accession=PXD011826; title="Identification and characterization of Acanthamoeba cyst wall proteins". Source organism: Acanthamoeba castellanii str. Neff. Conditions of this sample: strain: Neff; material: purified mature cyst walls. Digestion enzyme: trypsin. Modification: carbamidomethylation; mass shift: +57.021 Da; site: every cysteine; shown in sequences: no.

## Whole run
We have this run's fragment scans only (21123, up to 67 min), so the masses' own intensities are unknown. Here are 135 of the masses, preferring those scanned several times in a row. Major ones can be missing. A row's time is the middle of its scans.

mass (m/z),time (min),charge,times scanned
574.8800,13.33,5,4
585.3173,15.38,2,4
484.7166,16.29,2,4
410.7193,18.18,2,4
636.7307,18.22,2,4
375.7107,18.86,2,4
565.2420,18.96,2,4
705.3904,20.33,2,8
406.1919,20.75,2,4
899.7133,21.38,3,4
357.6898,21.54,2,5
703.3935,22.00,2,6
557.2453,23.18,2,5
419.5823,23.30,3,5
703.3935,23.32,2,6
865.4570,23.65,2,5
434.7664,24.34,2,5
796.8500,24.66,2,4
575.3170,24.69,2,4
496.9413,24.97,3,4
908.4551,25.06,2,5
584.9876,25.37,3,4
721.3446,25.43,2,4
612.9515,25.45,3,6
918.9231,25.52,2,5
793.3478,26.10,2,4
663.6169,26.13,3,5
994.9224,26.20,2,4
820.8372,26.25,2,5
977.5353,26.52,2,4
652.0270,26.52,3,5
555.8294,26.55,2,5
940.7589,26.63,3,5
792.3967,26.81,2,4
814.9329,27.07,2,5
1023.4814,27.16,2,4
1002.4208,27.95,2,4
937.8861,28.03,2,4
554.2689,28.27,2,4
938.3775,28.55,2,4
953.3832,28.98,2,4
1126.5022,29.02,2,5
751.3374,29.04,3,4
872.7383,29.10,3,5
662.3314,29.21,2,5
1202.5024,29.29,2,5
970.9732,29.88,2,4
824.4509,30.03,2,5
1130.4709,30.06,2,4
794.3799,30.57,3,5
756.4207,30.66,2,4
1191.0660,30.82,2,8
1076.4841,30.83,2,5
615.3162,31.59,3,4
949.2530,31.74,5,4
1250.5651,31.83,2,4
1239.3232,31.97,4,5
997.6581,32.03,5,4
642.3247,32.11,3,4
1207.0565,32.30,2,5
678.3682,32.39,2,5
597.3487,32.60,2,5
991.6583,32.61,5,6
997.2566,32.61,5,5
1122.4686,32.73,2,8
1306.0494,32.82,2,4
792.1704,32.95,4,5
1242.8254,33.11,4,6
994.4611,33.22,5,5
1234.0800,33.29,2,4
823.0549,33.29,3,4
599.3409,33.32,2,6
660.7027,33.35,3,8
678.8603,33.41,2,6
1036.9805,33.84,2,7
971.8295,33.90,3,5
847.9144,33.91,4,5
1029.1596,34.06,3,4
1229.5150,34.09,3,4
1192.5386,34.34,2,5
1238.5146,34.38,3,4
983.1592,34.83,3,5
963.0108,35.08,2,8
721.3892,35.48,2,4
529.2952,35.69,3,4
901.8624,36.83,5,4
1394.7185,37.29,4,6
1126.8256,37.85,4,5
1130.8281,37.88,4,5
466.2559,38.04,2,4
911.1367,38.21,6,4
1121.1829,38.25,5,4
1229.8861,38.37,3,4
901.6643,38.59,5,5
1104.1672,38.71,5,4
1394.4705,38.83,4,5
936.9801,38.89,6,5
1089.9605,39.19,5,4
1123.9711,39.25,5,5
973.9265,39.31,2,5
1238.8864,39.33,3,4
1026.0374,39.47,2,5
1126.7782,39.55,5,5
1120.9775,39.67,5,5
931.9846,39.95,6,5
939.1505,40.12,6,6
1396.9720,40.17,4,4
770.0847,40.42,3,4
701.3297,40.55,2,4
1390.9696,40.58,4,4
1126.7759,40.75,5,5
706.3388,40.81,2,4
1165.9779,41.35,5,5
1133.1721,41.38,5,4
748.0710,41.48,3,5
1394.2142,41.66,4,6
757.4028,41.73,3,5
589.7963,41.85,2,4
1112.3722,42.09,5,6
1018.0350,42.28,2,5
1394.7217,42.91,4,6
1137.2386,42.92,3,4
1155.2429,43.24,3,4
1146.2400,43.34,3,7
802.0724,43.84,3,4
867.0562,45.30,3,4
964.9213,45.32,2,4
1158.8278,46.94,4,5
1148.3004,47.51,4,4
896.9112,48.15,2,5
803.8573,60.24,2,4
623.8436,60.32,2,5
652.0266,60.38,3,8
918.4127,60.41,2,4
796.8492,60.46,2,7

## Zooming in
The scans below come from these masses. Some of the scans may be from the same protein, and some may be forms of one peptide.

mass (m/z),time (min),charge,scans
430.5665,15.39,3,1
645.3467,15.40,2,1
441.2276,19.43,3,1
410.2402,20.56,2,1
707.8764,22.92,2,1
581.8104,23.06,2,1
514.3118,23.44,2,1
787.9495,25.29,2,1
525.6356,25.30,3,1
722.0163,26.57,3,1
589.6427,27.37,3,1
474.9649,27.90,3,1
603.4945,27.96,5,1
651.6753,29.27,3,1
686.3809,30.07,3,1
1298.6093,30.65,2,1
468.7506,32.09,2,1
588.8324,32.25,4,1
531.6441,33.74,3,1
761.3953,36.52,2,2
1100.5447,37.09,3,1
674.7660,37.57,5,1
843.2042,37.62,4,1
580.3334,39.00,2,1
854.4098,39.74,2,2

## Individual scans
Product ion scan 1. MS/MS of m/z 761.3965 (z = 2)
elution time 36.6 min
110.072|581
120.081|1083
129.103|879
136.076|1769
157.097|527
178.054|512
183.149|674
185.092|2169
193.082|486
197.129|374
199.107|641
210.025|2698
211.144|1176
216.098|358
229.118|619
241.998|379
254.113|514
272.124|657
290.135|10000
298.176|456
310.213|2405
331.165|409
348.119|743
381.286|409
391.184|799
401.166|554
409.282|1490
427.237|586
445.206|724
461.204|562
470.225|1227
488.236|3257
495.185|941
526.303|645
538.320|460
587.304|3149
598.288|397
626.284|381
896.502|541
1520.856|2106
Leading candidate: IDYSFPIVVPTPSS [99%]
Protein: Uncharacterized protein (ACA1_255540, L8HCG5)
Fragment matches:
110.072|581 <?>
120.081|1083 <imm. F>
129.103|879 <?>
136.076|1769 <imm. Y>
157.097|527 <internal PS-CO>
178.054|512 <?>
183.149|674 <internal PI-CO>
185.092|2169 <internal PS>
193.082|486 <y(2)>
197.129|374 <internal VP>
199.107|641 <internal PT>
210.025|2698 <?>
211.144|1176 <internal PI>
216.098|358 <?>
229.118|619 <b(2)>
241.998|379 <?>
254.113|514 <?>
272.124|657 <y(3)-H2O>
290.135|10000 <y(3)>
298.176|456 <internal VPT>
310.213|2405 <internal PIV>
331.165|409 <?>
348.119|743 <?>
381.286|409 <?>
391.184|799 <y(4)>
401.166|554 <?>
409.282|1490 <internal PIVV>
427.237|586 <?>
445.206|724 <?>
461.204|562 <b(4)-H2O>
470.225|1227 <y(5)-H2O>
488.236|3257 <y(5)>
495.185|941 <?>
526.303|645 <?>
538.320|460 <?>
587.304|3149 <y(6)>
598.288|397 <a(5)>
626.284|381 <b(5)>
896.502|541 <y(9)>
1520.856|2106 <?>

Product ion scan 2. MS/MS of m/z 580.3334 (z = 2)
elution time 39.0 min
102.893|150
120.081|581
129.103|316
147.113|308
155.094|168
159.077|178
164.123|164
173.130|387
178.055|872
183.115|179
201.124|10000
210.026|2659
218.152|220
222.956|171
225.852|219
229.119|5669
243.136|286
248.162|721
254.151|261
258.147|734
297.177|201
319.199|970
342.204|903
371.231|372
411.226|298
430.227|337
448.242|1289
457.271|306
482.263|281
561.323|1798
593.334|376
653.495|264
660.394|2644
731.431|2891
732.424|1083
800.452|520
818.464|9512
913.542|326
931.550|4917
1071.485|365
Leading candidate: unassigned

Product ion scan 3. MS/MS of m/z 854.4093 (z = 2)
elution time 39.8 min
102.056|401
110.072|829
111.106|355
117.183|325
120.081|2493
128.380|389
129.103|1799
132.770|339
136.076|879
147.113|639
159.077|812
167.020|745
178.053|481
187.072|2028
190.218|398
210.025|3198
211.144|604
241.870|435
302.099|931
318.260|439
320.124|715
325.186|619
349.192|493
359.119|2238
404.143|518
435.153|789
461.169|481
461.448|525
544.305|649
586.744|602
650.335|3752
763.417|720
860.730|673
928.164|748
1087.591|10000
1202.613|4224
Leading candidate: DADGFDPLNIGMLAMK [99%]
Protein: Tetrahydrofolate dehydrogenase/cyclohydrolase, NAD(P)binding domain containing protein (ACA1_187720, L8GS91)
Fragment matches:
102.056|401 <?>
110.072|829 <?>
111.106|355 <?>
117.183|325 <?>
120.081|2493 <imm. F>
128.380|389 <?>
129.103|1799 <y(1)-H2O>
132.770|339 <?>
136.076|879 <?>
147.113|639 <y(1)>
159.077|812 <a(2)>
167.020|745 <?>
178.053|481 <?>
187.072|2028 <b(2)>
190.218|398 <?>
210.025|3198 <?>
211.144|604 <internal PL>
241.870|435 <?>
302.099|931 <b(3)>
318.260|439 <?>
320.124|715 <internal DGF>
325.186|619 <internal PLN>
349.192|493 <y(3)>
359.119|2238 <b(4)>
404.143|518 <?>
435.153|789 <internal DGFD>
461.169|481 <?>
461.448|525 <?>
544.305|649 <y(10) 2+>
586.744|602 <?>
650.335|3752 <y(6)>
763.417|720 <y(7)>
860.730|673 <?>
928.164|748 <?>
1087.591|10000 <y(10)>
1202.613|4224 <y(11)>

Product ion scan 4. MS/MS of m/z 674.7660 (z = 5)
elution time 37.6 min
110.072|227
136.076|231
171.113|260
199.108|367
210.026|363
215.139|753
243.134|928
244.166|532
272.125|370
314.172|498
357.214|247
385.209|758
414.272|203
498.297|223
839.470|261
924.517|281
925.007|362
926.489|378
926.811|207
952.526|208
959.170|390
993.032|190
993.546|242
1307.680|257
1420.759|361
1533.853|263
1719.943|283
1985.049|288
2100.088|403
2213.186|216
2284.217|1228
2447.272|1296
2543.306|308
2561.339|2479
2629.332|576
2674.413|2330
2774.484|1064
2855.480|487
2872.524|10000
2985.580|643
Leading candidate: no confident match

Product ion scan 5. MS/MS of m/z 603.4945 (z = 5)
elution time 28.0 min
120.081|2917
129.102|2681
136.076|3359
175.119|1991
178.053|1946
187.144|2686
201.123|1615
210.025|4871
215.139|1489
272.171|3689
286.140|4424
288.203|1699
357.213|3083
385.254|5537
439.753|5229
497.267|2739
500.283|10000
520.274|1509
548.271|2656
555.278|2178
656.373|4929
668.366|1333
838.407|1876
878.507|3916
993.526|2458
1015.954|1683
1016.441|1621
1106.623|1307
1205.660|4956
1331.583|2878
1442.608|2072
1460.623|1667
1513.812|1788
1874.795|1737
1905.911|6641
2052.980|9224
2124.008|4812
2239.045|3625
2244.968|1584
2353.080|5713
Leading candidate: LGDVYINDAFGTCHRPHSSMVGVDLPR [90%]
Protein: Phosphoglycerate kinase (ACA1_053240, L8H831)
Fragment matches:
120.081|2917 <imm. F>
129.102|2681 <?>
136.076|3359 <imm. Y>
175.119|1991 <y(1)>
178.053|1946 <?>
187.144|2686 <?>
201.123|1615 <?>
210.025|4871 <?>
215.139|1489 <?>
272.171|3689 <y(2)>
286.140|4424 <b(3)>
288.203|1699 <?>
357.213|3083 <?>
385.254|5537 <y(3)>
439.753|5229 <?>
497.267|2739 <?>
500.283|10000 <y(4)>
520.274|1509 <a(5)>
548.271|2656 <b(5)>
555.278|2178 <?>
656.373|4929 <y(6)>
668.366|1333 <?>
838.407|1876 <?>
878.507|3916 <?>
993.526|2458 <?>
1015.954|1683 <?>
1016.441|1621 <?>
1106.623|1307 <?>
1205.660|4956 <?>
1331.583|2878 <?>
1442.608|2072 <?>
1460.623|1667 <?>
1513.812|1788 <?>
1874.795|1737 <?>
1905.911|6641 <y(17)>
2052.980|9224 <y(18)>
2124.008|4812 <y(19)>
2239.045|3625 <y(20)>
2244.968|1584 <?>
2353.080|5713 <y(21)>

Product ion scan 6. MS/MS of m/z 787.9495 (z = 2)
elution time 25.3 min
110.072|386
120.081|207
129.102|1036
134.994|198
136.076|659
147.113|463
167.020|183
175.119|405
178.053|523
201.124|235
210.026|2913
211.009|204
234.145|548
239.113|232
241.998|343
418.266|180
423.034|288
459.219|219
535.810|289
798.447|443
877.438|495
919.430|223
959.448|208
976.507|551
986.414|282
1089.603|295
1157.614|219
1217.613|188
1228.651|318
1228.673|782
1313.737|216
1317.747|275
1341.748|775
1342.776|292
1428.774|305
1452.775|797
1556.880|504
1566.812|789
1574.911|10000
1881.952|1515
Leading candidate: KEFSLRPVAEALSK [90%]
Protein: Phosphoglycerate kinase (ACA1_053240, L8H831)
Fragment matches:
110.072|386 <?>
120.081|207 <imm. F>
129.102|1036 <y(1)-H2O>
134.994|198 <?>
136.076|659 <?>
147.113|463 <y(1)>
167.020|183 <?>
175.119|405 <?>
178.053|523 <?>
201.124|235 <?>
210.026|2913 <?>
211.009|204 <?>
234.145|548 <y(2)>
239.113|232 <?>
241.998|343 <?>
418.266|180 <y(4)>
423.034|288 <?>
459.219|219 <?>
535.810|289 <?>
798.447|443 <?>
877.438|495 <?>
919.430|223 <?>
959.448|208 <?>
976.507|551 <?>
986.414|282 <?>
1089.603|295 <?>
1157.614|219 <b(10)>
1217.613|188 <?>
1228.651|318 <?>
1228.673|782 <b(11)>
1313.737|216 <?>
1317.747|275 <y(12)>
1341.748|775 <b(12)>
1342.776|292 <?>
1428.774|305 <b(13)>
1452.775|797 <?>
1556.880|504 <?>
1566.812|789 <?>
1574.911|10000 <?>
1881.952|1515 <?>

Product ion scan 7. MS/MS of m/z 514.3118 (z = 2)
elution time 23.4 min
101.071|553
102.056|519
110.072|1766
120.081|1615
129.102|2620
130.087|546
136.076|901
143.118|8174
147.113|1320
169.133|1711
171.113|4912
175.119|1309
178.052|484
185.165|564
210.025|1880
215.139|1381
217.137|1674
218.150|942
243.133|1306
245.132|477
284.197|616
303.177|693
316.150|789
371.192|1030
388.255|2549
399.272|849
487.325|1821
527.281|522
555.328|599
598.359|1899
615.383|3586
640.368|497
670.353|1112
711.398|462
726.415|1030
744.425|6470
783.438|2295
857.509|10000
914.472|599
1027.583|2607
Leading candidate: AVLEQVGLAK [99%]
Protein: Tetrahydrofolate dehydrogenase/cyclohydrolase, NAD(P)binding domain containing protein (ACA1_187720, L8GS91)
Fragment matches:
101.071|553 <imm. Q>
102.056|519 <imm. E>
110.072|1766 <?>
120.081|1615 <?>
129.102|2620 <y(1)-H2O>
130.087|546 <y(1)-NH3>
136.076|901 <?>
143.118|8174 <a(2)>
147.113|1320 <y(1)>
169.133|1711 <?>
171.113|4912 <b(2)>
175.119|1309 <?>
178.052|484 <?>
185.165|564 <?>
210.025|1880 <?>
215.139|1381 <internal LE-CO>
217.137|1674 <?>
218.150|942 <y(2)>
243.133|1306 <internal LE>
245.132|477 <?>
284.197|616 <b(3)>
303.177|693 <?>
316.150|789 <?>
371.192|1030 <internal LEQ>
388.255|2549 <y(4)>
399.272|849 <?>
487.325|1821 <y(5)>
527.281|522 <?>
555.328|599 <?>
598.359|1899 <y(6)-NH3>
615.383|3586 <y(6)>
640.368|497 <b(6)>
670.353|1112 <?>
711.398|462 <?>
726.415|1030 <y(7)-H2O>
744.425|6470 <y(7)>
783.438|2295 <?>
857.509|10000 <y(8)>
914.472|599 <?>
1027.583|2607 <?>

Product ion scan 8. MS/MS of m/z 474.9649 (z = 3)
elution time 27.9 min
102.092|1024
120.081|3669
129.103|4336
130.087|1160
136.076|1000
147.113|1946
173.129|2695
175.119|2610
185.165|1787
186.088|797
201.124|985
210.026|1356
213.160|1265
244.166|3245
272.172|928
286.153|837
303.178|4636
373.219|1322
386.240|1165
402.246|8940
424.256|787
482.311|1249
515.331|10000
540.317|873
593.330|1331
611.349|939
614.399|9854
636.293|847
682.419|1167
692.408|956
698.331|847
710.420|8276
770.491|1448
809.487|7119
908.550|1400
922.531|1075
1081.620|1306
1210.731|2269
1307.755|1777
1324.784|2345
Leading candidate: TGKVPGLGVVLVGAR [99%]
Protein: Tetrahydrofolate dehydrogenase/cyclohydrolase, NAD(P)binding domain containing protein (ACA1_187720, L8GS91)
Fragment matches:
102.092|1024 <?>
120.081|3669 <?>
129.103|4336 <?>
130.087|1160 <?>
136.076|1000 <?>
147.113|1946 <?>
173.129|2695 <?>
175.119|2610 <y(1)>
185.165|1787 <internal VL-CO>
186.088|797 <?>
201.124|985 <?>
210.026|1356 <?>
213.160|1265 <internal VL>
244.166|3245 <?>
272.172|928 <?>
286.153|837 <y(3)-NH3>
303.178|4636 <y(3)>
373.219|1322 <?>
386.240|1165 <b(4)>
402.246|8940 <y(4)>
424.256|787 <internal PGLGV>
482.311|1249 <?>
515.331|10000 <y(5)>
540.317|873 <b(6)>
593.330|1331 <?>
611.349|939 <?>
614.399|9854 <y(6)>
636.293|847 <?>
682.419|1167 <?>
692.408|956 <b(8)-H2O>
698.331|847 <?>
710.420|8276 <b(8)>
770.491|1448 <y(8)>
809.487|7119 <b(9)>
908.550|1400 <b(10)>
922.531|1075 <?>
1081.620|1306 <?>
1210.731|2269 <?>
1307.755|1777 <?>
1324.784|2345 <?>

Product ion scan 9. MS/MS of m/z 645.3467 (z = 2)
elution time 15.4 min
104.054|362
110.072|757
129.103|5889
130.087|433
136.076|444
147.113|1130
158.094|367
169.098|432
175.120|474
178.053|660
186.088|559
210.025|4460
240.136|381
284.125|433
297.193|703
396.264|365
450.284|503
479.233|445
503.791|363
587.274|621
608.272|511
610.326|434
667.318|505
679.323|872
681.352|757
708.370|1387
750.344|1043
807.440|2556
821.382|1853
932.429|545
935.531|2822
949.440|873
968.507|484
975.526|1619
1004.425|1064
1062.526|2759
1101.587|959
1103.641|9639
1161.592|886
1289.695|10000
Leading candidate: ADPAKVEEFRK [99%]
Protein: Phosphoglycerate kinase (ACA1_053240, L8H831)
Fragment matches:
104.054|362 <?>
110.072|757 <?>
129.103|5889 <y(1)-H2O>
130.087|433 <y(1)-NH3>
136.076|444 <?>
147.113|1130 <y(1)>
158.094|367 <?>
169.098|432 <?>
175.120|474 <?>
178.053|660 <?>
186.088|559 <?>
210.025|4460 <?>
240.136|381 <?>
284.125|433 <b(3)>
297.193|703 <internal PAK>
396.264|365 <internal PAKV>
450.284|503 <y(3)>
479.233|445 <?>
503.791|363 <y(8) 2+>
587.274|621 <?>
608.272|511 <?>
610.326|434 <?>
667.318|505 <?>
679.323|872 <?>
681.352|757 <?>
708.370|1387 <y(5)>
750.344|1043 <?>
807.440|2556 <y(6)>
821.382|1853 <?>
932.429|545 <?>
935.531|2822 <y(7)>
949.440|873 <?>
968.507|484 <?>
975.526|1619 <?>
1004.425|1064 <?>
1062.526|2759 <?>
1101.587|959 <?>
1103.641|9639 <?>
1161.592|886 <?>
1289.695|10000 <p>

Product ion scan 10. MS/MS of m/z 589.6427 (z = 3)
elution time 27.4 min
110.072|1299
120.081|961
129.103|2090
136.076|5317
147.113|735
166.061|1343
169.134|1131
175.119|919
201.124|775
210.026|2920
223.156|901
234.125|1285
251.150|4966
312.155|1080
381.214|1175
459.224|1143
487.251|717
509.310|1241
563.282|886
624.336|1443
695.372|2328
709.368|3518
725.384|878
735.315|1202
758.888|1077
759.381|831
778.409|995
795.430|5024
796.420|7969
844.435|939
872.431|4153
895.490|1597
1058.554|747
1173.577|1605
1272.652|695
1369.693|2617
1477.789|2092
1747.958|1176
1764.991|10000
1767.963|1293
Leading candidate: LHFPVDYVTADKFSK [99%]
Protein: Phosphoglycerate kinase (ACA1_053240, L8H831)
Fragment matches:
110.072|1299 <imm. H>
120.081|961 <imm. F>
129.103|2090 <y(1)-H2O>
136.076|5317 <imm. Y>
147.113|735 <y(1)>
166.061|1343 <?>
169.134|1131 <?>
175.119|919 <?>
201.124|775 <internal VT>
210.026|2920 <?>
223.156|901 <a(2)>
234.125|1285 <?>
251.150|4966 <b(2)>
312.155|1080 <internal PVD>
381.214|1175 <y(3)>
459.224|1143 <internal FPVD>
487.251|717 <?>
509.310|1241 <y(4)>
563.282|886 <?>
624.336|1443 <y(5)>
695.372|2328 <y(6)>
709.368|3518 <b(6)>
725.384|878 <?>
735.315|1202 <?>
758.888|1077 <y(13) 2+>
759.381|831 <?>
778.409|995 <y(7)-H2O>
795.430|5024 <?>
796.420|7969 <y(7)>
844.435|939 <a(7)>
872.431|4153 <b(7)>
895.490|1597 <y(8)>
1058.554|747 <y(9)>
1173.577|1605 <y(10)>
1272.652|695 <y(11)>
1369.693|2617 <y(12)>
1477.789|2092 <?>
1747.958|1176 <?>
1764.991|10000 <?>
1767.963|1293 <?>

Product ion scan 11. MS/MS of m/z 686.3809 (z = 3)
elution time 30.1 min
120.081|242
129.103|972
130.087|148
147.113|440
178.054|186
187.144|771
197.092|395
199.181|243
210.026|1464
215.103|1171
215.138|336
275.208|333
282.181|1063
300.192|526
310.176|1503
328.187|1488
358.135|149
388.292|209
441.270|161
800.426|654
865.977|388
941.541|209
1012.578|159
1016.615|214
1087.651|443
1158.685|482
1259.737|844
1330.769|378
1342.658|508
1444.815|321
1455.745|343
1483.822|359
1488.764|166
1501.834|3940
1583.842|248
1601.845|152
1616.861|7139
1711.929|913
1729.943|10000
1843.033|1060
Leading candidate: [+42.0106]-ATIIDGNATAATIREELKK [99%]
Protein: Tetrahydrofolate dehydrogenase/cyclohydrolase, NAD(P)binding domain containing protein (ACA1_187720, L8GS91)
Fragment matches:
120.081|242 <?>
129.103|972 <y(1)-H2O>
130.087|148 <y(1)-NH3>
147.113|440 <y(1)>
178.054|186 <?>
187.144|771 <internal TI-CO>
197.092|395 <b(2)-H2O>
199.181|243 <?>
210.026|1464 <?>
215.103|1171 <b(2)>
215.138|336 <internal TI>
275.208|333 <y(2)>
282.181|1063 <?>
300.192|526 <a(3)>
310.176|1503 <b(3)-H2O>
328.187|1488 <b(3)>
358.135|149 <internal DGNA>
388.292|209 <y(3)>
441.270|161 <b(4)>
800.426|654 <y(15)-NH3 2+>
865.977|388 <?>
941.541|209 <?>
1012.578|159 <?>
1016.615|214 <y(8)>
1087.651|443 <y(9)>
1158.685|482 <y(10)>
1259.737|844 <y(11)>
1330.769|378 <y(12)>
1342.658|508 <?>
1444.815|321 <y(13)>
1455.745|343 <?>
1483.822|359 <y(14)-H2O>
1488.764|166 <?>
1501.834|3940 <y(14)>
1583.842|248 <?>
1601.845|152 <?>
1616.861|7139 <y(15)>
1711.929|913 <y(16)-H2O>
1729.943|10000 <y(16)>
1843.033|1060 <y(17)>

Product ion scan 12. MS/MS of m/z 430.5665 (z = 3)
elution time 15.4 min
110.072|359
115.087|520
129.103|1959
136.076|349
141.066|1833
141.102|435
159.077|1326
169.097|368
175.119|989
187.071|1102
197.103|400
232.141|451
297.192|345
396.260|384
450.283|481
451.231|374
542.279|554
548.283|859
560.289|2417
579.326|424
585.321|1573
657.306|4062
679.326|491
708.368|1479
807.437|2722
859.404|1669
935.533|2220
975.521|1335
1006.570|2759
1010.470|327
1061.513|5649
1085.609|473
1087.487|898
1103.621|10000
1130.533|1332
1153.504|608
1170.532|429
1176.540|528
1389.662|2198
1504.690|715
Same neutral mass as scan 9, at another charge and at about the same time. Shared peaks include scan 9's y(3), y(5), y(6) and y(7).
Leading candidate: ADPAKVEEFRK [99%]
Protein: Phosphoglycerate kinase (ACA1_053240, L8H831)
Fragment matches:
110.072|359 <?>
115.087|520 <?>
129.103|1959 <y(1)-H2O>
136.076|349 <?>
141.066|1833 <?>
141.102|435 <internal PA-CO>
159.077|1326 <a(2)>
169.097|368 <internal PA>
175.119|989 <?>
187.071|1102 <b(2)>
197.103|400 <?>
232.141|451 <?>
297.192|345 <internal PAK>
396.260|384 <internal PAKV>
450.283|481 <y(3)>
451.231|374 <?>
542.279|554 <?>
548.283|859 <?>
560.289|2417 <?>
579.326|424 <y(4)>
585.321|1573 <?>
657.306|4062 <?>
679.326|491 <?>
708.368|1479 <y(5)>
807.437|2722 <y(6)>
859.404|1669 <?>
935.533|2220 <y(7)>
975.521|1335 <?>
1006.570|2759 <y(8)>
1010.470|327 <?>
1061.513|5649 <?>
1085.609|473 <y(9)-H2O>
1087.487|898 <?>
1103.621|10000 <y(9)>
1130.533|1332 <?>
1153.504|608 <?>
1170.532|429 <?>
1176.540|528 <?>
1389.662|2198 <?>
1504.690|715 <?>

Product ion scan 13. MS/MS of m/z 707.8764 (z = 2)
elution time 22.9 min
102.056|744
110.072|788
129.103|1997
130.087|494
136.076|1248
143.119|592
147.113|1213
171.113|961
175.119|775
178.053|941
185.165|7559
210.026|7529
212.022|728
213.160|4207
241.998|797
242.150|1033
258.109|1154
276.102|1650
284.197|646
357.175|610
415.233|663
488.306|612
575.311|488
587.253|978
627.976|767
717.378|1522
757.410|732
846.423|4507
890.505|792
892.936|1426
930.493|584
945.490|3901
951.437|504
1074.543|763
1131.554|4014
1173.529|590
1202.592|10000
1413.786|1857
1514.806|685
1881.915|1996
Leading candidate: LVAGEVENDEVLK [99%]
Protein: Transmembrane protein (ACA1_078480, L8GS80)
Fragment matches:
102.056|744 <imm. E>
110.072|788 <?>
129.103|1997 <y(1)-H2O>
130.087|494 <y(1)-NH3>
136.076|1248 <?>
143.119|592 <internal VA-CO>
147.113|1213 <y(1)>
171.113|961 <internal VA>
175.119|775 <?>
178.053|941 <?>
185.165|7559 <a(2)>
210.026|7529 <?>
212.022|728 <?>
213.160|4207 <b(2)>
241.998|797 <?>
242.150|1033 <?>
258.109|1154 <internal AGE>
276.102|1650 <?>
284.197|646 <b(3)>
357.175|610 <internal VAGE>
415.233|663 <?>
488.306|612 <y(4)>
575.311|488 <?>
587.253|978 <?>
627.976|767 <?>
717.378|1522 <y(6)>
757.410|732 <?>
846.423|4507 <y(7)>
890.505|792 <?>
892.936|1426 <?>
930.493|584 <?>
945.490|3901 <y(8)>
951.437|504 <?>
1074.543|763 <y(9)>
1131.554|4014 <y(10)>
1173.529|590 <?>
1202.592|10000 <y(11)>
1413.786|1857 <?>
1514.806|685 <?>
1881.915|1996 <?>

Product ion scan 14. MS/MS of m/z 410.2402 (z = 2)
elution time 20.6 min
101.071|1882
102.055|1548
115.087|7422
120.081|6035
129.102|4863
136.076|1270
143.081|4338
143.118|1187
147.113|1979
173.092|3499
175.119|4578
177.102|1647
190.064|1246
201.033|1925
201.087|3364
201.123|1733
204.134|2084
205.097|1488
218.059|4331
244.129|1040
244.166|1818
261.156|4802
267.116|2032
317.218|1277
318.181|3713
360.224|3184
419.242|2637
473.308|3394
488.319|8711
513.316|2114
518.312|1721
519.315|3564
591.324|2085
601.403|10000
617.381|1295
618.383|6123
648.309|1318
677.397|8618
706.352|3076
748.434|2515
Leading candidate: AAGFLVNK [99%]
Protein: Phosphoglycerate kinase (ACA1_053240, L8H831)
Fragment matches:
101.071|1882 <?>
102.055|1548 <?>
115.087|7422 <a(2)>
120.081|6035 <imm. F>
129.102|4863 <y(1)-H2O>
136.076|1270 <?>
143.081|4338 <b(2)>
143.118|1187 <?>
147.113|1979 <y(1)>
173.092|3499 <?>
175.119|4578 <?>
177.102|1647 <?>
190.064|1246 <?>
201.033|1925 <?>
201.087|3364 <?>
201.123|1733 <?>
204.134|2084 <?>
205.097|1488 <?>
218.059|4331 <?>
244.129|1040 <y(2)-NH3>
244.166|1818 <?>
261.156|4802 <y(2)>
267.116|2032 <?>
317.218|1277 <?>
318.181|3713 <internal GFL>
360.224|3184 <y(3)>
419.242|2637 <?>
473.308|3394 <y(4)>
488.319|8711 <?>
513.316|2114 <?>
518.312|1721 <?>
519.315|3564 <?>
591.324|2085 <?>
601.403|10000 <?>
617.381|1295 <?>
618.383|6123 <?>
648.309|1318 <?>
677.397|8618 <y(6)>
706.352|3076 <?>
748.434|2515 <y(7)>

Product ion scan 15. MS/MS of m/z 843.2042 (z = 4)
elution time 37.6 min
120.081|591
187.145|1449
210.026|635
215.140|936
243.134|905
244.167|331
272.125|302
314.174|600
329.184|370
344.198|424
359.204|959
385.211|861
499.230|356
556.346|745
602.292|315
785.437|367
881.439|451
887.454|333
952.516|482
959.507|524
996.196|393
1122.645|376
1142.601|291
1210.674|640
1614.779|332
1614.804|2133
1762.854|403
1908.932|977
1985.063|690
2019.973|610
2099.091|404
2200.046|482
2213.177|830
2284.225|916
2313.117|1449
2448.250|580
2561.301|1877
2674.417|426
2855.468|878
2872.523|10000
Leading candidate: IEAALPTINYALDHGASVVLMSHLGRPD[+14.0157]GLPK [15%]; IEAALPTINYALDHGASVVLMSHLGR[+14.0157]PDGLPK [10%]; IEAALPTINYALD[+14.0157]HGASVVLMSHLGRPDGLPK [10%]
Same sequence; the site is what is uncertain.
Protein: Phosphoglycerate kinase (ACA1_053240, L8H831), if the peptide is right
Fragment matches for the first candidate:
120.081|591 <?>
187.145|1449 <?>
210.026|635 <?>
215.140|936 <a(2)>
243.134|905 <b(2)>
244.167|331 <y(2)>
272.125|302 <internal EAA>
314.174|600 <b(3)>
329.184|370 <internal TIN>
344.198|424 <internal VLM>
359.204|959 <?>
385.211|861 <b(4)>
499.230|356 <?>
556.346|745 <?>
602.292|315 <?>
785.437|367 <?>
881.439|451 <?>
887.454|333 <?>
952.516|482 <?>
959.507|524 <b(19)-H2O 2+>
996.196|393 <?>
1122.645|376 <?>
1142.601|291 <y(22) 2+>
1210.674|640 <?>
1614.779|332 <?>
1614.804|2133 <?>
1762.854|403 <?>
1908.932|977 <?>
1985.063|690 <y(19)>
2019.973|610 <?>
2099.091|404 <?>
2200.046|482 <?>
2213.177|830 <y(21)>
2284.225|916 <y(22)>
2313.117|1449 <?>
2448.250|580 <?>
2561.301|1877 <y(24)>
2674.417|426 <y(25)>
2855.468|878 <y(27)-NH3>
2872.523|10000 <y(27)>

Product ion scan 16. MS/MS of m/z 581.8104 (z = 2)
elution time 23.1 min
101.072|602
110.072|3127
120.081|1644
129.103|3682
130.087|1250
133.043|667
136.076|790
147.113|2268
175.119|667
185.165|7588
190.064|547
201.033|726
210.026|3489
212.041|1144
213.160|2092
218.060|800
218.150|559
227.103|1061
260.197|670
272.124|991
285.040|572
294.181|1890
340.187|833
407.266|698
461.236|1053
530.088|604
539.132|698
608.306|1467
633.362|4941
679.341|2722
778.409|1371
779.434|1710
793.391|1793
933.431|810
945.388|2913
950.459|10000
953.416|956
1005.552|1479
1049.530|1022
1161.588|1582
Leading candidate: LVGDVAFNEAK [99%]
Protein: Tetrahydrofolate dehydrogenase/cyclohydrolase, NAD(P)binding domain containing protein (ACA1_187720, L8GS91)
Fragment matches:
101.072|602 <?>
110.072|3127 <?>
120.081|1644 <imm. F>
129.103|3682 <y(1)-H2O>
130.087|1250 <y(1)-NH3>
133.043|667 <?>
136.076|790 <?>
147.113|2268 <y(1)>
175.119|667 <?>
185.165|7588 <a(2)>
190.064|547 <?>
201.033|726 <?>
210.026|3489 <?>
212.041|1144 <?>
213.160|2092 <b(2)>
218.060|800 <?>
218.150|559 <y(2)>
227.103|1061 <?>
260.197|670 <?>
272.124|991 <internal VGD>
285.040|572 <?>
294.181|1890 <?>
340.187|833 <?>
407.266|698 <?>
461.236|1053 <y(4)>
530.088|604 <?>
539.132|698 <?>
608.306|1467 <y(5)>
633.362|4941 <?>
679.341|2722 <y(6)>
778.409|1371 <y(7)>
779.434|1710 <?>
793.391|1793 <?>
933.431|810 <y(9)-NH3>
945.388|2913 <?>
950.459|10000 <y(9)>
953.416|956 <?>
1005.552|1479 <?>
1049.530|1022 <y(10)>
1161.588|1582 <?>

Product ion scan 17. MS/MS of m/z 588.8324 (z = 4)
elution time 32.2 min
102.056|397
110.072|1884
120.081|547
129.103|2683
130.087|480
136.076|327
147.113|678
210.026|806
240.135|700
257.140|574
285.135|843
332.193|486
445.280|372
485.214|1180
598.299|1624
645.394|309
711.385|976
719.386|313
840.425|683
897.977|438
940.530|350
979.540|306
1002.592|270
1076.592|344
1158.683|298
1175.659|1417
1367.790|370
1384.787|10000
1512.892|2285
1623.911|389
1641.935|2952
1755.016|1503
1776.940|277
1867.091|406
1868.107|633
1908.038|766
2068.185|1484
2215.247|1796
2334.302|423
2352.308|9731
Leading candidate: HFAEILEKPERPFLSILGGAK [99%]
Protein: Phosphoglycerate kinase (ACA1_053240, L8H831)
Fragment matches:
102.056|397 <imm. E>
110.072|1884 <imm. H>
120.081|547 <imm. F>
129.103|2683 <y(1)-H2O>
130.087|480 <y(1)-NH3>
136.076|327 <?>
147.113|678 <y(1)>
210.026|806 <?>
240.135|700 <?>
257.140|574 <a(2)>
285.135|843 <b(2)>
332.193|486 <y(4)>
445.280|372 <y(5)>
485.214|1180 <b(4)>
598.299|1624 <b(5)>
645.394|309 <y(7)>
711.385|976 <b(6)>
719.386|313 <?>
840.425|683 <b(7)>
897.977|438 <b(15) 2+>
940.530|350 <?>
979.540|306 <?>
1002.592|270 <y(10)>
1076.592|344 <?>
1158.683|298 <?>
1175.659|1417 <?>
1367.790|370 <?>
1384.787|10000 <y(13)>
1512.892|2285 <y(14)>
1623.911|389 <y(15)-H2O>
1641.935|2952 <y(15)>
1755.016|1503 <y(16)>
1776.940|277 <b(15)-H2O>
1867.091|406 <?>
1868.107|633 <y(17)>
1908.038|766 <b(16)>
2068.185|1484 <y(19)>
2215.247|1796 <y(20)>
2334.302|423 <?>
2352.308|9731 <p>

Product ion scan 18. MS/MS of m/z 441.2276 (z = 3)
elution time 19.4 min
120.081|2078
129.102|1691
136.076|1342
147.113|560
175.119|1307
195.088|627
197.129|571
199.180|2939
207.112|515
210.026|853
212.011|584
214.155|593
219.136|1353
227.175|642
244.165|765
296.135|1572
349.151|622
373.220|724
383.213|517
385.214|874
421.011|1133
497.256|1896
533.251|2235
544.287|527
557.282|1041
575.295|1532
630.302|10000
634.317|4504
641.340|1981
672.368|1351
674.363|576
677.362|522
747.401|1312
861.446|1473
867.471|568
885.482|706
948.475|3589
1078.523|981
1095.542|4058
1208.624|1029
Leading candidate: GHTPLSVPCTPR [99%]
Protein: Tetrahydrofolate dehydrogenase/cyclohydrolase, NAD(P)binding domain containing protein (ACA1_187720, L8GS91)
Fragment matches:
120.081|2078 <?>
129.102|1691 <?>
136.076|1342 <?>
147.113|560 <?>
175.119|1307 <y(1)>
195.088|627 <b(2)>
197.129|571 <?>
199.180|2939 <?>
207.112|515 <?>
210.026|853 <?>
212.011|584 <?>
214.155|593 <?>
219.136|1353 <?>
227.175|642 <?>
244.165|765 <?>
296.135|1572 <b(3)>
349.151|622 <?>
373.220|724 <y(3)>
383.213|517 <?>
385.214|874 <?>
421.011|1133 <?>
497.256|1896 <?>
533.251|2235 <y(4)>
544.287|527 <?>
557.282|1041 <?>
575.295|1532 <b(6)-H2O>
630.302|10000 <y(5)>
634.317|4504 <?>
641.340|1981 <?>
672.368|1351 <?>
674.363|576 <b(7)-H2O>
677.362|522 <?>
747.401|1312 <?>
861.446|1473 <?>
867.471|568 <?>
885.482|706 <?>
948.475|3589 <?>
1078.523|981 <?>
1095.542|4058 <?>
1208.624|1029 <?>
Probably mixed in: LLFSNIHNHAR [z=3] - 227.175 [b(2)], 383.213 [y(3)], 497.256 [y(4)], 634.317 [y(5)], 747.401 [y(6)], 861.446 [y(7)], 948.475 [y(8)], 1095.542 [y(9)], 1208.624 [y(10)]

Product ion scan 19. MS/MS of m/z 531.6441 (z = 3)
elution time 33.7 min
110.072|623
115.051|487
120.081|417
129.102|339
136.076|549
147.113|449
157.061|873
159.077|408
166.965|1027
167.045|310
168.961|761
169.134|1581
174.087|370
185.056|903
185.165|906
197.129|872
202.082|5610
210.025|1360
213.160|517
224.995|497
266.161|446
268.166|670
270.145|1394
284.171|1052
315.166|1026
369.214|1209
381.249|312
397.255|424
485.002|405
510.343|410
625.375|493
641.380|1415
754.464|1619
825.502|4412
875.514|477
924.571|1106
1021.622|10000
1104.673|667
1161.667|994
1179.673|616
Leading candidate: SNIVGTPVALMLLHK [99%]
Protein: Tetrahydrofolate dehydrogenase/cyclohydrolase, NAD(P)binding domain containing protein (ACA1_187720, L8GS91)
Fragment matches:
110.072|623 <imm. H>
115.051|487 <?>
120.081|417 <?>
129.102|339 <y(1)-H2O>
136.076|549 <?>
147.113|449 <y(1)>
157.061|873 <?>
159.077|408 <internal GT>
166.965|1027 <?>
167.045|310 <?>
168.961|761 <?>
169.134|1581 <internal PV-CO>
174.087|370 <a(2)>
185.056|903 <b(2)-NH3>
185.165|906 <internal IV-CO>
197.129|872 <internal PV>
202.082|5610 <b(2)>
210.025|1360 <?>
213.160|517 <internal IV>
224.995|497 <?>
266.161|446 <y(2)-H2O>
268.166|670 <internal PVA>
270.145|1394 <?>
284.171|1052 <y(2)>
315.166|1026 <b(3)>
369.214|1209 <internal TPVA>
381.249|312 <internal PVAL>
397.255|424 <y(3)>
485.002|405 <?>
510.343|410 <y(4)>
625.375|493 <internal PVALML>
641.380|1415 <y(5)>
754.464|1619 <y(6)>
825.502|4412 <y(7)>
875.514|477 <?>
924.571|1106 <y(8)>
1021.622|10000 <y(9)>
1104.673|667 <?>
1161.667|994 <?>
1179.673|616 <?>

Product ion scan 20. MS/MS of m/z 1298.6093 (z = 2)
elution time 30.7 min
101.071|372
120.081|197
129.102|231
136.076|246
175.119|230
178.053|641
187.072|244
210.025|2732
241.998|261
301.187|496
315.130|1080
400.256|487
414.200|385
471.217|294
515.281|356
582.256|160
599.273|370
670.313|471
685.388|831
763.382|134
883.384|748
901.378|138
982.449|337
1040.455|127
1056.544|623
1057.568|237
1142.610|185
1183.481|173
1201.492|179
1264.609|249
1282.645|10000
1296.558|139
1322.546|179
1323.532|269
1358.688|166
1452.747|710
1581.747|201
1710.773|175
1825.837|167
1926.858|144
Leading candidate: unknown

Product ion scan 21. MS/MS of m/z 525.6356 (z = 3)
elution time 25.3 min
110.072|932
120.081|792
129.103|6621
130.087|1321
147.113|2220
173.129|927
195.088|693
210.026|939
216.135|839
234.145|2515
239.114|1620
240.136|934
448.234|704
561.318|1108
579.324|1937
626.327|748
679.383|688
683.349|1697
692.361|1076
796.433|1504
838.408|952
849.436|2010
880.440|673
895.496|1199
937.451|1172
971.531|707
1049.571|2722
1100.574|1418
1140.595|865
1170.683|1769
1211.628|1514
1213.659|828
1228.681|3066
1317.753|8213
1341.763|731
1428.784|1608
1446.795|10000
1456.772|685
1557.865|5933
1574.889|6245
Same neutral mass as scan 6, in a different charge state and at about the same time. Recurring here: scan 6's b(12), b(13), y(1), y(2) and y(12).
Leading candidate: KEFSLRPVAEALSK [99%]
Protein: Phosphoglycerate kinase (ACA1_053240, L8H831)
Fragment matches:
110.072|932 <?>
120.081|792 <imm. F>
129.103|6621 <y(1)-H2O>
130.087|1321 <y(1)-NH3>
147.113|2220 <y(1)>
173.129|927 <?>
195.088|693 <?>
210.026|939 <?>
216.135|839 <y(2)-H2O>
234.145|2515 <y(2)>
239.114|1620 <?>
240.136|934 <b(2)-H2O>
448.234|704 <?>
561.318|1108 <?>
579.324|1937 <b(10) 2+>
626.327|748 <?>
679.383|688 <?>
683.349|1697 <?>
692.361|1076 <?>
796.433|1504 <?>
838.408|952 <?>
849.436|2010 <?>
880.440|673 <?>
895.496|1199 <?>
937.451|1172 <?>
971.531|707 <?>
1049.571|2722 <?>
1100.574|1418 <?>
1140.595|865 <?>
1170.683|1769 <y(11)>
1211.628|1514 <?>
1213.659|828 <?>
1228.681|3066 <?>
1317.753|8213 <y(12)>
1341.763|731 <b(12)>
1428.784|1608 <b(13)>
1446.795|10000 <y(13)>
1456.772|685 <?>
1557.865|5933 <?>
1574.889|6245 <p>

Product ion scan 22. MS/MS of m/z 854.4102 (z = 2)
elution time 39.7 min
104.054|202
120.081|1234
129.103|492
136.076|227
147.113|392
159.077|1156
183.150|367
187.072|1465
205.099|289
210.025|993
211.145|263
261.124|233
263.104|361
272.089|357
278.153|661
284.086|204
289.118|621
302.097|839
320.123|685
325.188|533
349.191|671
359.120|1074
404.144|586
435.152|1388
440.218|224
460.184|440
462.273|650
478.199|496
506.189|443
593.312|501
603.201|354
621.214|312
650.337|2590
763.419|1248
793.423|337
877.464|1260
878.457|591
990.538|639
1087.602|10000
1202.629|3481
Same precursor as scan 3 and at about the same time. Recurring here: that scan's b(3), b(4), y(1), y(3), y(6), y(7), y(10) and y(11).
Leading candidate: DADGFDPLNIGMLAMK [99%]
Protein: Tetrahydrofolate dehydrogenase/cyclohydrolase, NAD(P)binding domain containing protein (ACA1_187720, L8GS91)
Fragment matches:
104.054|202 <imm. M>
120.081|1234 <imm. F>
129.103|492 <y(1)-H2O>
136.076|227 <?>
147.113|392 <y(1)>
159.077|1156 <a(2)>
183.150|367 <internal PL-CO>
187.072|1465 <b(2)>
205.099|289 <internal GF>
210.025|993 <?>
211.145|263 <internal PL>
261.124|233 <y(2)-NH3>
263.104|361 <internal FD>
272.089|357 <?>
278.153|661 <y(2)>
284.086|204 <b(3)-H2O>
289.118|621 <?>
302.097|839 <b(3)>
320.123|685 <internal DGF>
325.188|533 <internal PLN>
349.191|671 <y(3)>
359.120|1074 <b(4)>
404.144|586 <?>
435.152|1388 <internal DGFD>
440.218|224 <?>
460.184|440 <?>
462.273|650 <y(4)>
478.199|496 <?>
506.189|443 <b(5)>
593.312|501 <y(5)>
603.201|354 <b(6)-H2O>
621.214|312 <b(6)>
650.337|2590 <y(6)>
763.419|1248 <y(7)>
793.423|337 <?>
877.464|1260 <y(8)>
878.457|591 <?>
990.538|639 <?>
1087.602|10000 <y(10)>
1202.629|3481 <y(11)>

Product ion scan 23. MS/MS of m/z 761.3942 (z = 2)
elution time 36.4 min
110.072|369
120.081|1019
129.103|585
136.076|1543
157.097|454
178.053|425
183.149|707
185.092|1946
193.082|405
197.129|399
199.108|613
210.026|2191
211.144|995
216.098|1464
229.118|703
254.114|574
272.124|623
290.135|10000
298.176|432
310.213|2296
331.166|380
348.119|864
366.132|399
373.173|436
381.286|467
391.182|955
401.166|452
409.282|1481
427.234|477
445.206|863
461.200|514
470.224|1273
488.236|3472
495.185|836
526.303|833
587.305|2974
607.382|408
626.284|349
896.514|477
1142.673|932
Same precursor as scan 1 and at about the same time. Shared peaks include scan 1's b(2), b(5), y(2), y(3), y(4), y(5), y(6) and y(9).
Leading candidate: IDYSFPIVVPTPSS [99%]
Protein: Uncharacterized protein (ACA1_255540, L8HCG5)
Fragment matches:
110.072|369 <?>
120.081|1019 <imm. F>
129.103|585 <?>
136.076|1543 <imm. Y>
157.097|454 <internal PS-CO>
178.053|425 <?>
183.149|707 <internal PI-CO>
185.092|1946 <internal PS>
193.082|405 <y(2)>
197.129|399 <internal VP>
199.108|613 <internal PT>
210.026|2191 <?>
211.144|995 <internal PI>
216.098|1464 <?>
229.118|703 <b(2)>
254.114|574 <?>
272.124|623 <y(3)-H2O>
290.135|10000 <y(3)>
298.176|432 <internal VPT>
310.213|2296 <internal PIV>
331.166|380 <?>
348.119|864 <internal DYS-H2O>
366.132|399 <internal DYS>
373.173|436 <y(4)-H2O>
381.286|467 <?>
391.182|955 <y(4)>
401.166|452 <?>
409.282|1481 <internal PIVV>
427.234|477 <?>
445.206|863 <?>
461.200|514 <b(4)-H2O>
470.224|1273 <y(5)-H2O>
488.236|3472 <y(5)>
495.185|836 <?>
526.303|833 <?>
587.305|2974 <y(6)>
607.382|408 <internal PIVVPT>
626.284|349 <b(5)>
896.514|477 <y(9)>
1142.673|932 <?>

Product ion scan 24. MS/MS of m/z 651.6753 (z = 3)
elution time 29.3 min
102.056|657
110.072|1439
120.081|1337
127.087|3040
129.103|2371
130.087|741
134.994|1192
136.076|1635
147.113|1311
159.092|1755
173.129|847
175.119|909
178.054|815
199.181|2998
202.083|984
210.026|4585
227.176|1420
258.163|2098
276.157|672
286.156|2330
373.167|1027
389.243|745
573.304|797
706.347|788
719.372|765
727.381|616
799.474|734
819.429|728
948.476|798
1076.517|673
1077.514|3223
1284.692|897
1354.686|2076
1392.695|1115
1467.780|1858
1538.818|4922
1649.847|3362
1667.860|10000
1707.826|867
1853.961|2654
Leading candidate: VWEALSDDERHLLLEK [99%]
Protein: coproporphyrinogen oxidase (ACA1_058760, L8GW28)
Fragment matches:
102.056|657 <imm. E>
110.072|1439 <imm. H>
120.081|1337 <?>
127.087|3040 <?>
129.103|2371 <y(1)-H2O>
130.087|741 <y(1)-NH3>
134.994|1192 <?>
136.076|1635 <?>
147.113|1311 <y(1)>
159.092|1755 <imm. W>
173.129|847 <?>
175.119|909 <?>
178.054|815 <?>
199.181|2998 <internal LL-CO>
202.083|984 <?>
210.026|4585 <?>
227.176|1420 <internal LL>
258.163|2098 <a(2)>
276.157|672 <y(2)>
286.156|2330 <b(2)>
373.167|1027 <?>
389.243|745 <y(3)>
573.304|797 <?>
706.347|788 <?>
719.372|765 <?>
727.381|616 <?>
799.474|734 <?>
819.429|728 <?>
948.476|798 <?>
1076.517|673 <?>
1077.514|3223 <?>
1284.692|897 <?>
1354.686|2076 <y(11)>
1392.695|1115 <?>
1467.780|1858 <y(12)>
1538.818|4922 <y(13)>
1649.847|3362 <y(14)-H2O>
1667.860|10000 <y(14)>
1707.826|867 <?>
1853.961|2654 <y(15)>

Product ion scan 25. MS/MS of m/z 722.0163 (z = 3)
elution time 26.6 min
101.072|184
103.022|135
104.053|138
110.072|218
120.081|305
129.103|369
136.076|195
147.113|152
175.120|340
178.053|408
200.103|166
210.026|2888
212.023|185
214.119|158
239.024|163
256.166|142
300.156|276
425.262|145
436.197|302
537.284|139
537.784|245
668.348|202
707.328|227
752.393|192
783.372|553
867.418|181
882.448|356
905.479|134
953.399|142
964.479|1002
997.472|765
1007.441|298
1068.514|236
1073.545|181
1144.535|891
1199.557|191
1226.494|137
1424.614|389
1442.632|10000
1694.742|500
Leading candidate: GGVNFSGIHGAAMPDSAATQFK at M+1 [90%]
Protein: coproporphyrinogen oxidase (ACA1_058760, L8GW28)
Fragment matches:
101.072|184 <imm. Q>
103.022|135 <?>
104.053|138 <imm. M>
110.072|218 <imm. H>
120.081|305 <imm. F>
129.103|369 <y(1)-H2O>
136.076|195 <?>
147.113|152 <y(1)>
175.120|340 <?>
178.053|408 <?>
200.103|166 <?>
210.026|2888 <?>
212.023|185 <?>
214.119|158 <b(3)>
239.024|163 <?>
256.166|142 <?>
300.156|276 <?>
425.262|145 <?>
436.197|302 <?>
537.284|139 <?>
537.784|245 <?>
668.348|202 <?>
707.328|227 <y(14)-H2O 2+>
752.393|192 <y(7)>
783.372|553 <?>
867.418|181 <y(8)>
882.448|356 <?>
905.479|134 <?>
953.399|142 <?>
964.479|1002 <y(9)>
997.472|765 <b(11)>
1007.441|298 <?>
1068.514|236 <b(12)>
1073.545|181 <?>
1144.535|891 <?>
1199.557|191 <b(13)>
1226.494|137 <?>
1424.614|389 <?>
1442.632|10000 <?>
1694.742|500 <?>

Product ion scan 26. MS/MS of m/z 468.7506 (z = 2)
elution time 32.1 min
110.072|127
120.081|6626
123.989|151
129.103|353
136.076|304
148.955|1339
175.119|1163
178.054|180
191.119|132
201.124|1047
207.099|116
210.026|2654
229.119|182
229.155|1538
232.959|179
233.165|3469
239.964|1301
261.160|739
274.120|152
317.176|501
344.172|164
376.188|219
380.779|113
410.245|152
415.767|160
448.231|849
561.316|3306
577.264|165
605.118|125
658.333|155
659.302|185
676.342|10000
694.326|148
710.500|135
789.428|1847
Leading candidate: FLDLSWR [99%]
Protein: Transmembrane protein (ACA1_078480, L8GS80)
Fragment matches:
110.072|127 <?>
120.081|6626 <imm. F>
123.989|151 <?>
129.103|353 <?>
136.076|304 <?>
148.955|1339 <?>
175.119|1163 <y(1)>
178.054|180 <?>
191.119|132 <?>
201.124|1047 <internal LS>
207.099|116 <?>
210.026|2654 <?>
229.119|182 <internal LD>
229.155|1538 <?>
232.959|179 <?>
233.165|3469 <a(2)>
239.964|1301 <?>
261.160|739 <b(2)>
274.120|152 <internal SW>
317.176|501 <?>
344.172|164 <y(2)-NH3>
376.188|219 <b(3)>
380.779|113 <?>
410.245|152 <?>
415.767|160 <?>
448.231|849 <y(3)>
561.316|3306 <y(4)>
577.264|165 <?>
605.118|125 <?>
658.333|155 <y(5)-H2O>
659.302|185 <?>
676.342|10000 <y(5)>
694.326|148 <?>
710.500|135 <?>
789.428|1847 <y(6)>

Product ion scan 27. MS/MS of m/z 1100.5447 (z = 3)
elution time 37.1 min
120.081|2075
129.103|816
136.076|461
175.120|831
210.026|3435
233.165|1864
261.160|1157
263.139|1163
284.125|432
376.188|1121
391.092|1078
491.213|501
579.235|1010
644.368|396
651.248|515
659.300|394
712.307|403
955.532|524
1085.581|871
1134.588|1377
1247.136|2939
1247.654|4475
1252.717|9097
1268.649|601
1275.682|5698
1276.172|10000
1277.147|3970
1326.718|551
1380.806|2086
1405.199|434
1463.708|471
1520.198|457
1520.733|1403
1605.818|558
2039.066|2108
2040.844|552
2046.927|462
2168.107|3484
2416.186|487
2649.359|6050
Leading candidate: FLDDCVGPEVEEACANIKPGEVILLENLR [90%]
Protein: Phosphoglycerate kinase (ACA1_053240, L8H831)
Fragment matches:
120.081|2075 <imm. F>
129.103|816 <?>
136.076|461 <?>
175.120|831 <y(1)>
210.026|3435 <?>
233.165|1864 <a(2)>
261.160|1157 <b(2)>
263.139|1163 <?>
284.125|432 <internal GPE>
376.188|1121 <b(3)>
391.092|1078 <?>
491.213|501 <b(4)>
579.235|1010 <?>
644.368|396 <y(5)>
651.248|515 <b(5)>
659.300|394 <?>
712.307|403 <?>
955.532|524 <y(17) 2+>
1085.581|871 <?>
1134.588|1377 <?>
1247.136|2939 <y(22) 2+>
1247.654|4475 <?>
1252.717|9097 <y(11)>
1268.649|601 <?>
1275.682|5698 <y(23) 2+>
1276.172|10000 <?>
1277.147|3970 <?>
1326.718|551 <?>
1380.806|2086 <y(12)>
1405.199|434 <y(25) 2+>
1463.708|471 <?>
1520.198|457 <?>
1520.733|1403 <?>
1605.818|558 <?>
2039.066|2108 <y(18)>
2040.844|552 <?>
2046.927|462 <?>
2168.107|3484 <y(19)>
2416.186|487 <?>
2649.359|6050 <y(24)>

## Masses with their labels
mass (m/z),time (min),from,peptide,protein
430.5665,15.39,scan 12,ADPAKVEEFRK,Phosphoglycerate kinase (L8H831)
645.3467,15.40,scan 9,ADPAKVEEFRK,Phosphoglycerate kinase (L8H831)
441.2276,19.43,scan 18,GHTPLSVPCTPR,"Tetrahydrofolate dehydrogenase/cyclohydrolase, NAD(P)binding domain containing protein (L8GS91)"
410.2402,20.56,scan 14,AAGFLVNK,Phosphoglycerate kinase (L8H831)
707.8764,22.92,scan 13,LVAGEVENDEVLK,Transmembrane protein (L8GS80)
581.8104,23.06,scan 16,LVGDVAFNEAK,"Tetrahydrofolate dehydrogenase/cyclohydrolase, NAD(P)binding domain containing protein (L8GS91)"
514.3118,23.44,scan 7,AVLEQVGLAK,"Tetrahydrofolate dehydrogenase/cyclohydrolase, NAD(P)binding domain containing protein (L8GS91)"
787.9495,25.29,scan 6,KEFSLRPVAEALSK,Phosphoglycerate kinase (L8H831)
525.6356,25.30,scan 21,KEFSLRPVAEALSK,Phosphoglycerate kinase (L8H831)
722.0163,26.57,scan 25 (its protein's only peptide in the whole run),GGVNFSGIHGAAMPDSAATQFK at M+1,coproporphyrinogen oxidase (L8GW28) (rests on one peptide)
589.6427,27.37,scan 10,LHFPVDYVTADKFSK,Phosphoglycerate kinase (L8H831)
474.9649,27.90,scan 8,TGKVPGLGVVLVGAR,"Tetrahydrofolate dehydrogenase/cyclohydrolase, NAD(P)binding domain containing protein (L8GS91)"
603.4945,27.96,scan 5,LGDVYINDAFGTCHRPHSSMVGVDLPR,Phosphoglycerate kinase (L8H831)
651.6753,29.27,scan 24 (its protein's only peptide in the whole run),VWEALSDDERHLLLEK,coproporphyrinogen oxidase (L8GW28) (rests on one peptide)
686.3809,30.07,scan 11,[+42.0106]-ATIIDGNATAATIREELKK,"Tetrahydrofolate dehydrogenase/cyclohydrolase, NAD(P)binding domain containing protein (L8GS91)"
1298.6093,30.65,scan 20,no label,-
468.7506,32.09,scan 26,FLDLSWR,Transmembrane protein (L8GS80)
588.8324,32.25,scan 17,HFAEILEKPERPFLSILGGAK,Phosphoglycerate kinase (L8H831)
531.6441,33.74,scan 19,SNIVGTPVALMLLHK,"Tetrahydrofolate dehydrogenase/cyclohydrolase, NAD(P)binding domain containing protein (L8GS91)"
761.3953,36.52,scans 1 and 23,IDYSFPIVVPTPSS,Uncharacterized protein (L8HCG5)
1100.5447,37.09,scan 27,FLDDCVGPEVEEACANIKPGEVILLENLR,Phosphoglycerate kinase (L8H831)
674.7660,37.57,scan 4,no label,-
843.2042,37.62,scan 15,IEAALPTINYALDHGASVVLMSHLGRPD[+14.0157]GLPK (only a guess),"Phosphoglycerate kinase (L8H831), if the peptide is right"
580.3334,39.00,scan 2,no label,-
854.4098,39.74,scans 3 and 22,DADGFDPLNIGMLAMK,"Tetrahydrofolate dehydrogenase/cyclohydrolase, NAD(P)binding domain containing protein (L8GS91)"

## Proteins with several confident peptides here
- Scans 3, 7, 8, 11, 16, 18, 19 and 22: 7 peptides of Tetrahydrofolate dehydrogenase/cyclohydrolase, NAD(P)binding domain containing protein (ACA1_187720, L8GS91). These scans cover residues 2-20, 29-43, 108-145, 169-183 and 247-257 of its 294 residues.
- Scans 5, 6, 9, 10, 12, 14, 17, 21 and 27: 7 peptides of Phosphoglycerate kinase (ACA1_053240, L8H831). These scans cover residues 69-82, 90-118, 137-147, 152-186, 190-210 and 274-288 of its 417 residues. Scan 15 may belong here too.
- Scans 13 and 26: 2 peptides of Transmembrane protein (ACA1_078480, L8GS80). These scans cover residues 82-88 and 139-151 of its 269 residues.
- Scans 24 and 25: 2 peptides of coproporphyrinogen oxidase (ACA1_058760, L8GW28). These scans cover residues 102-139 of its 360 residues.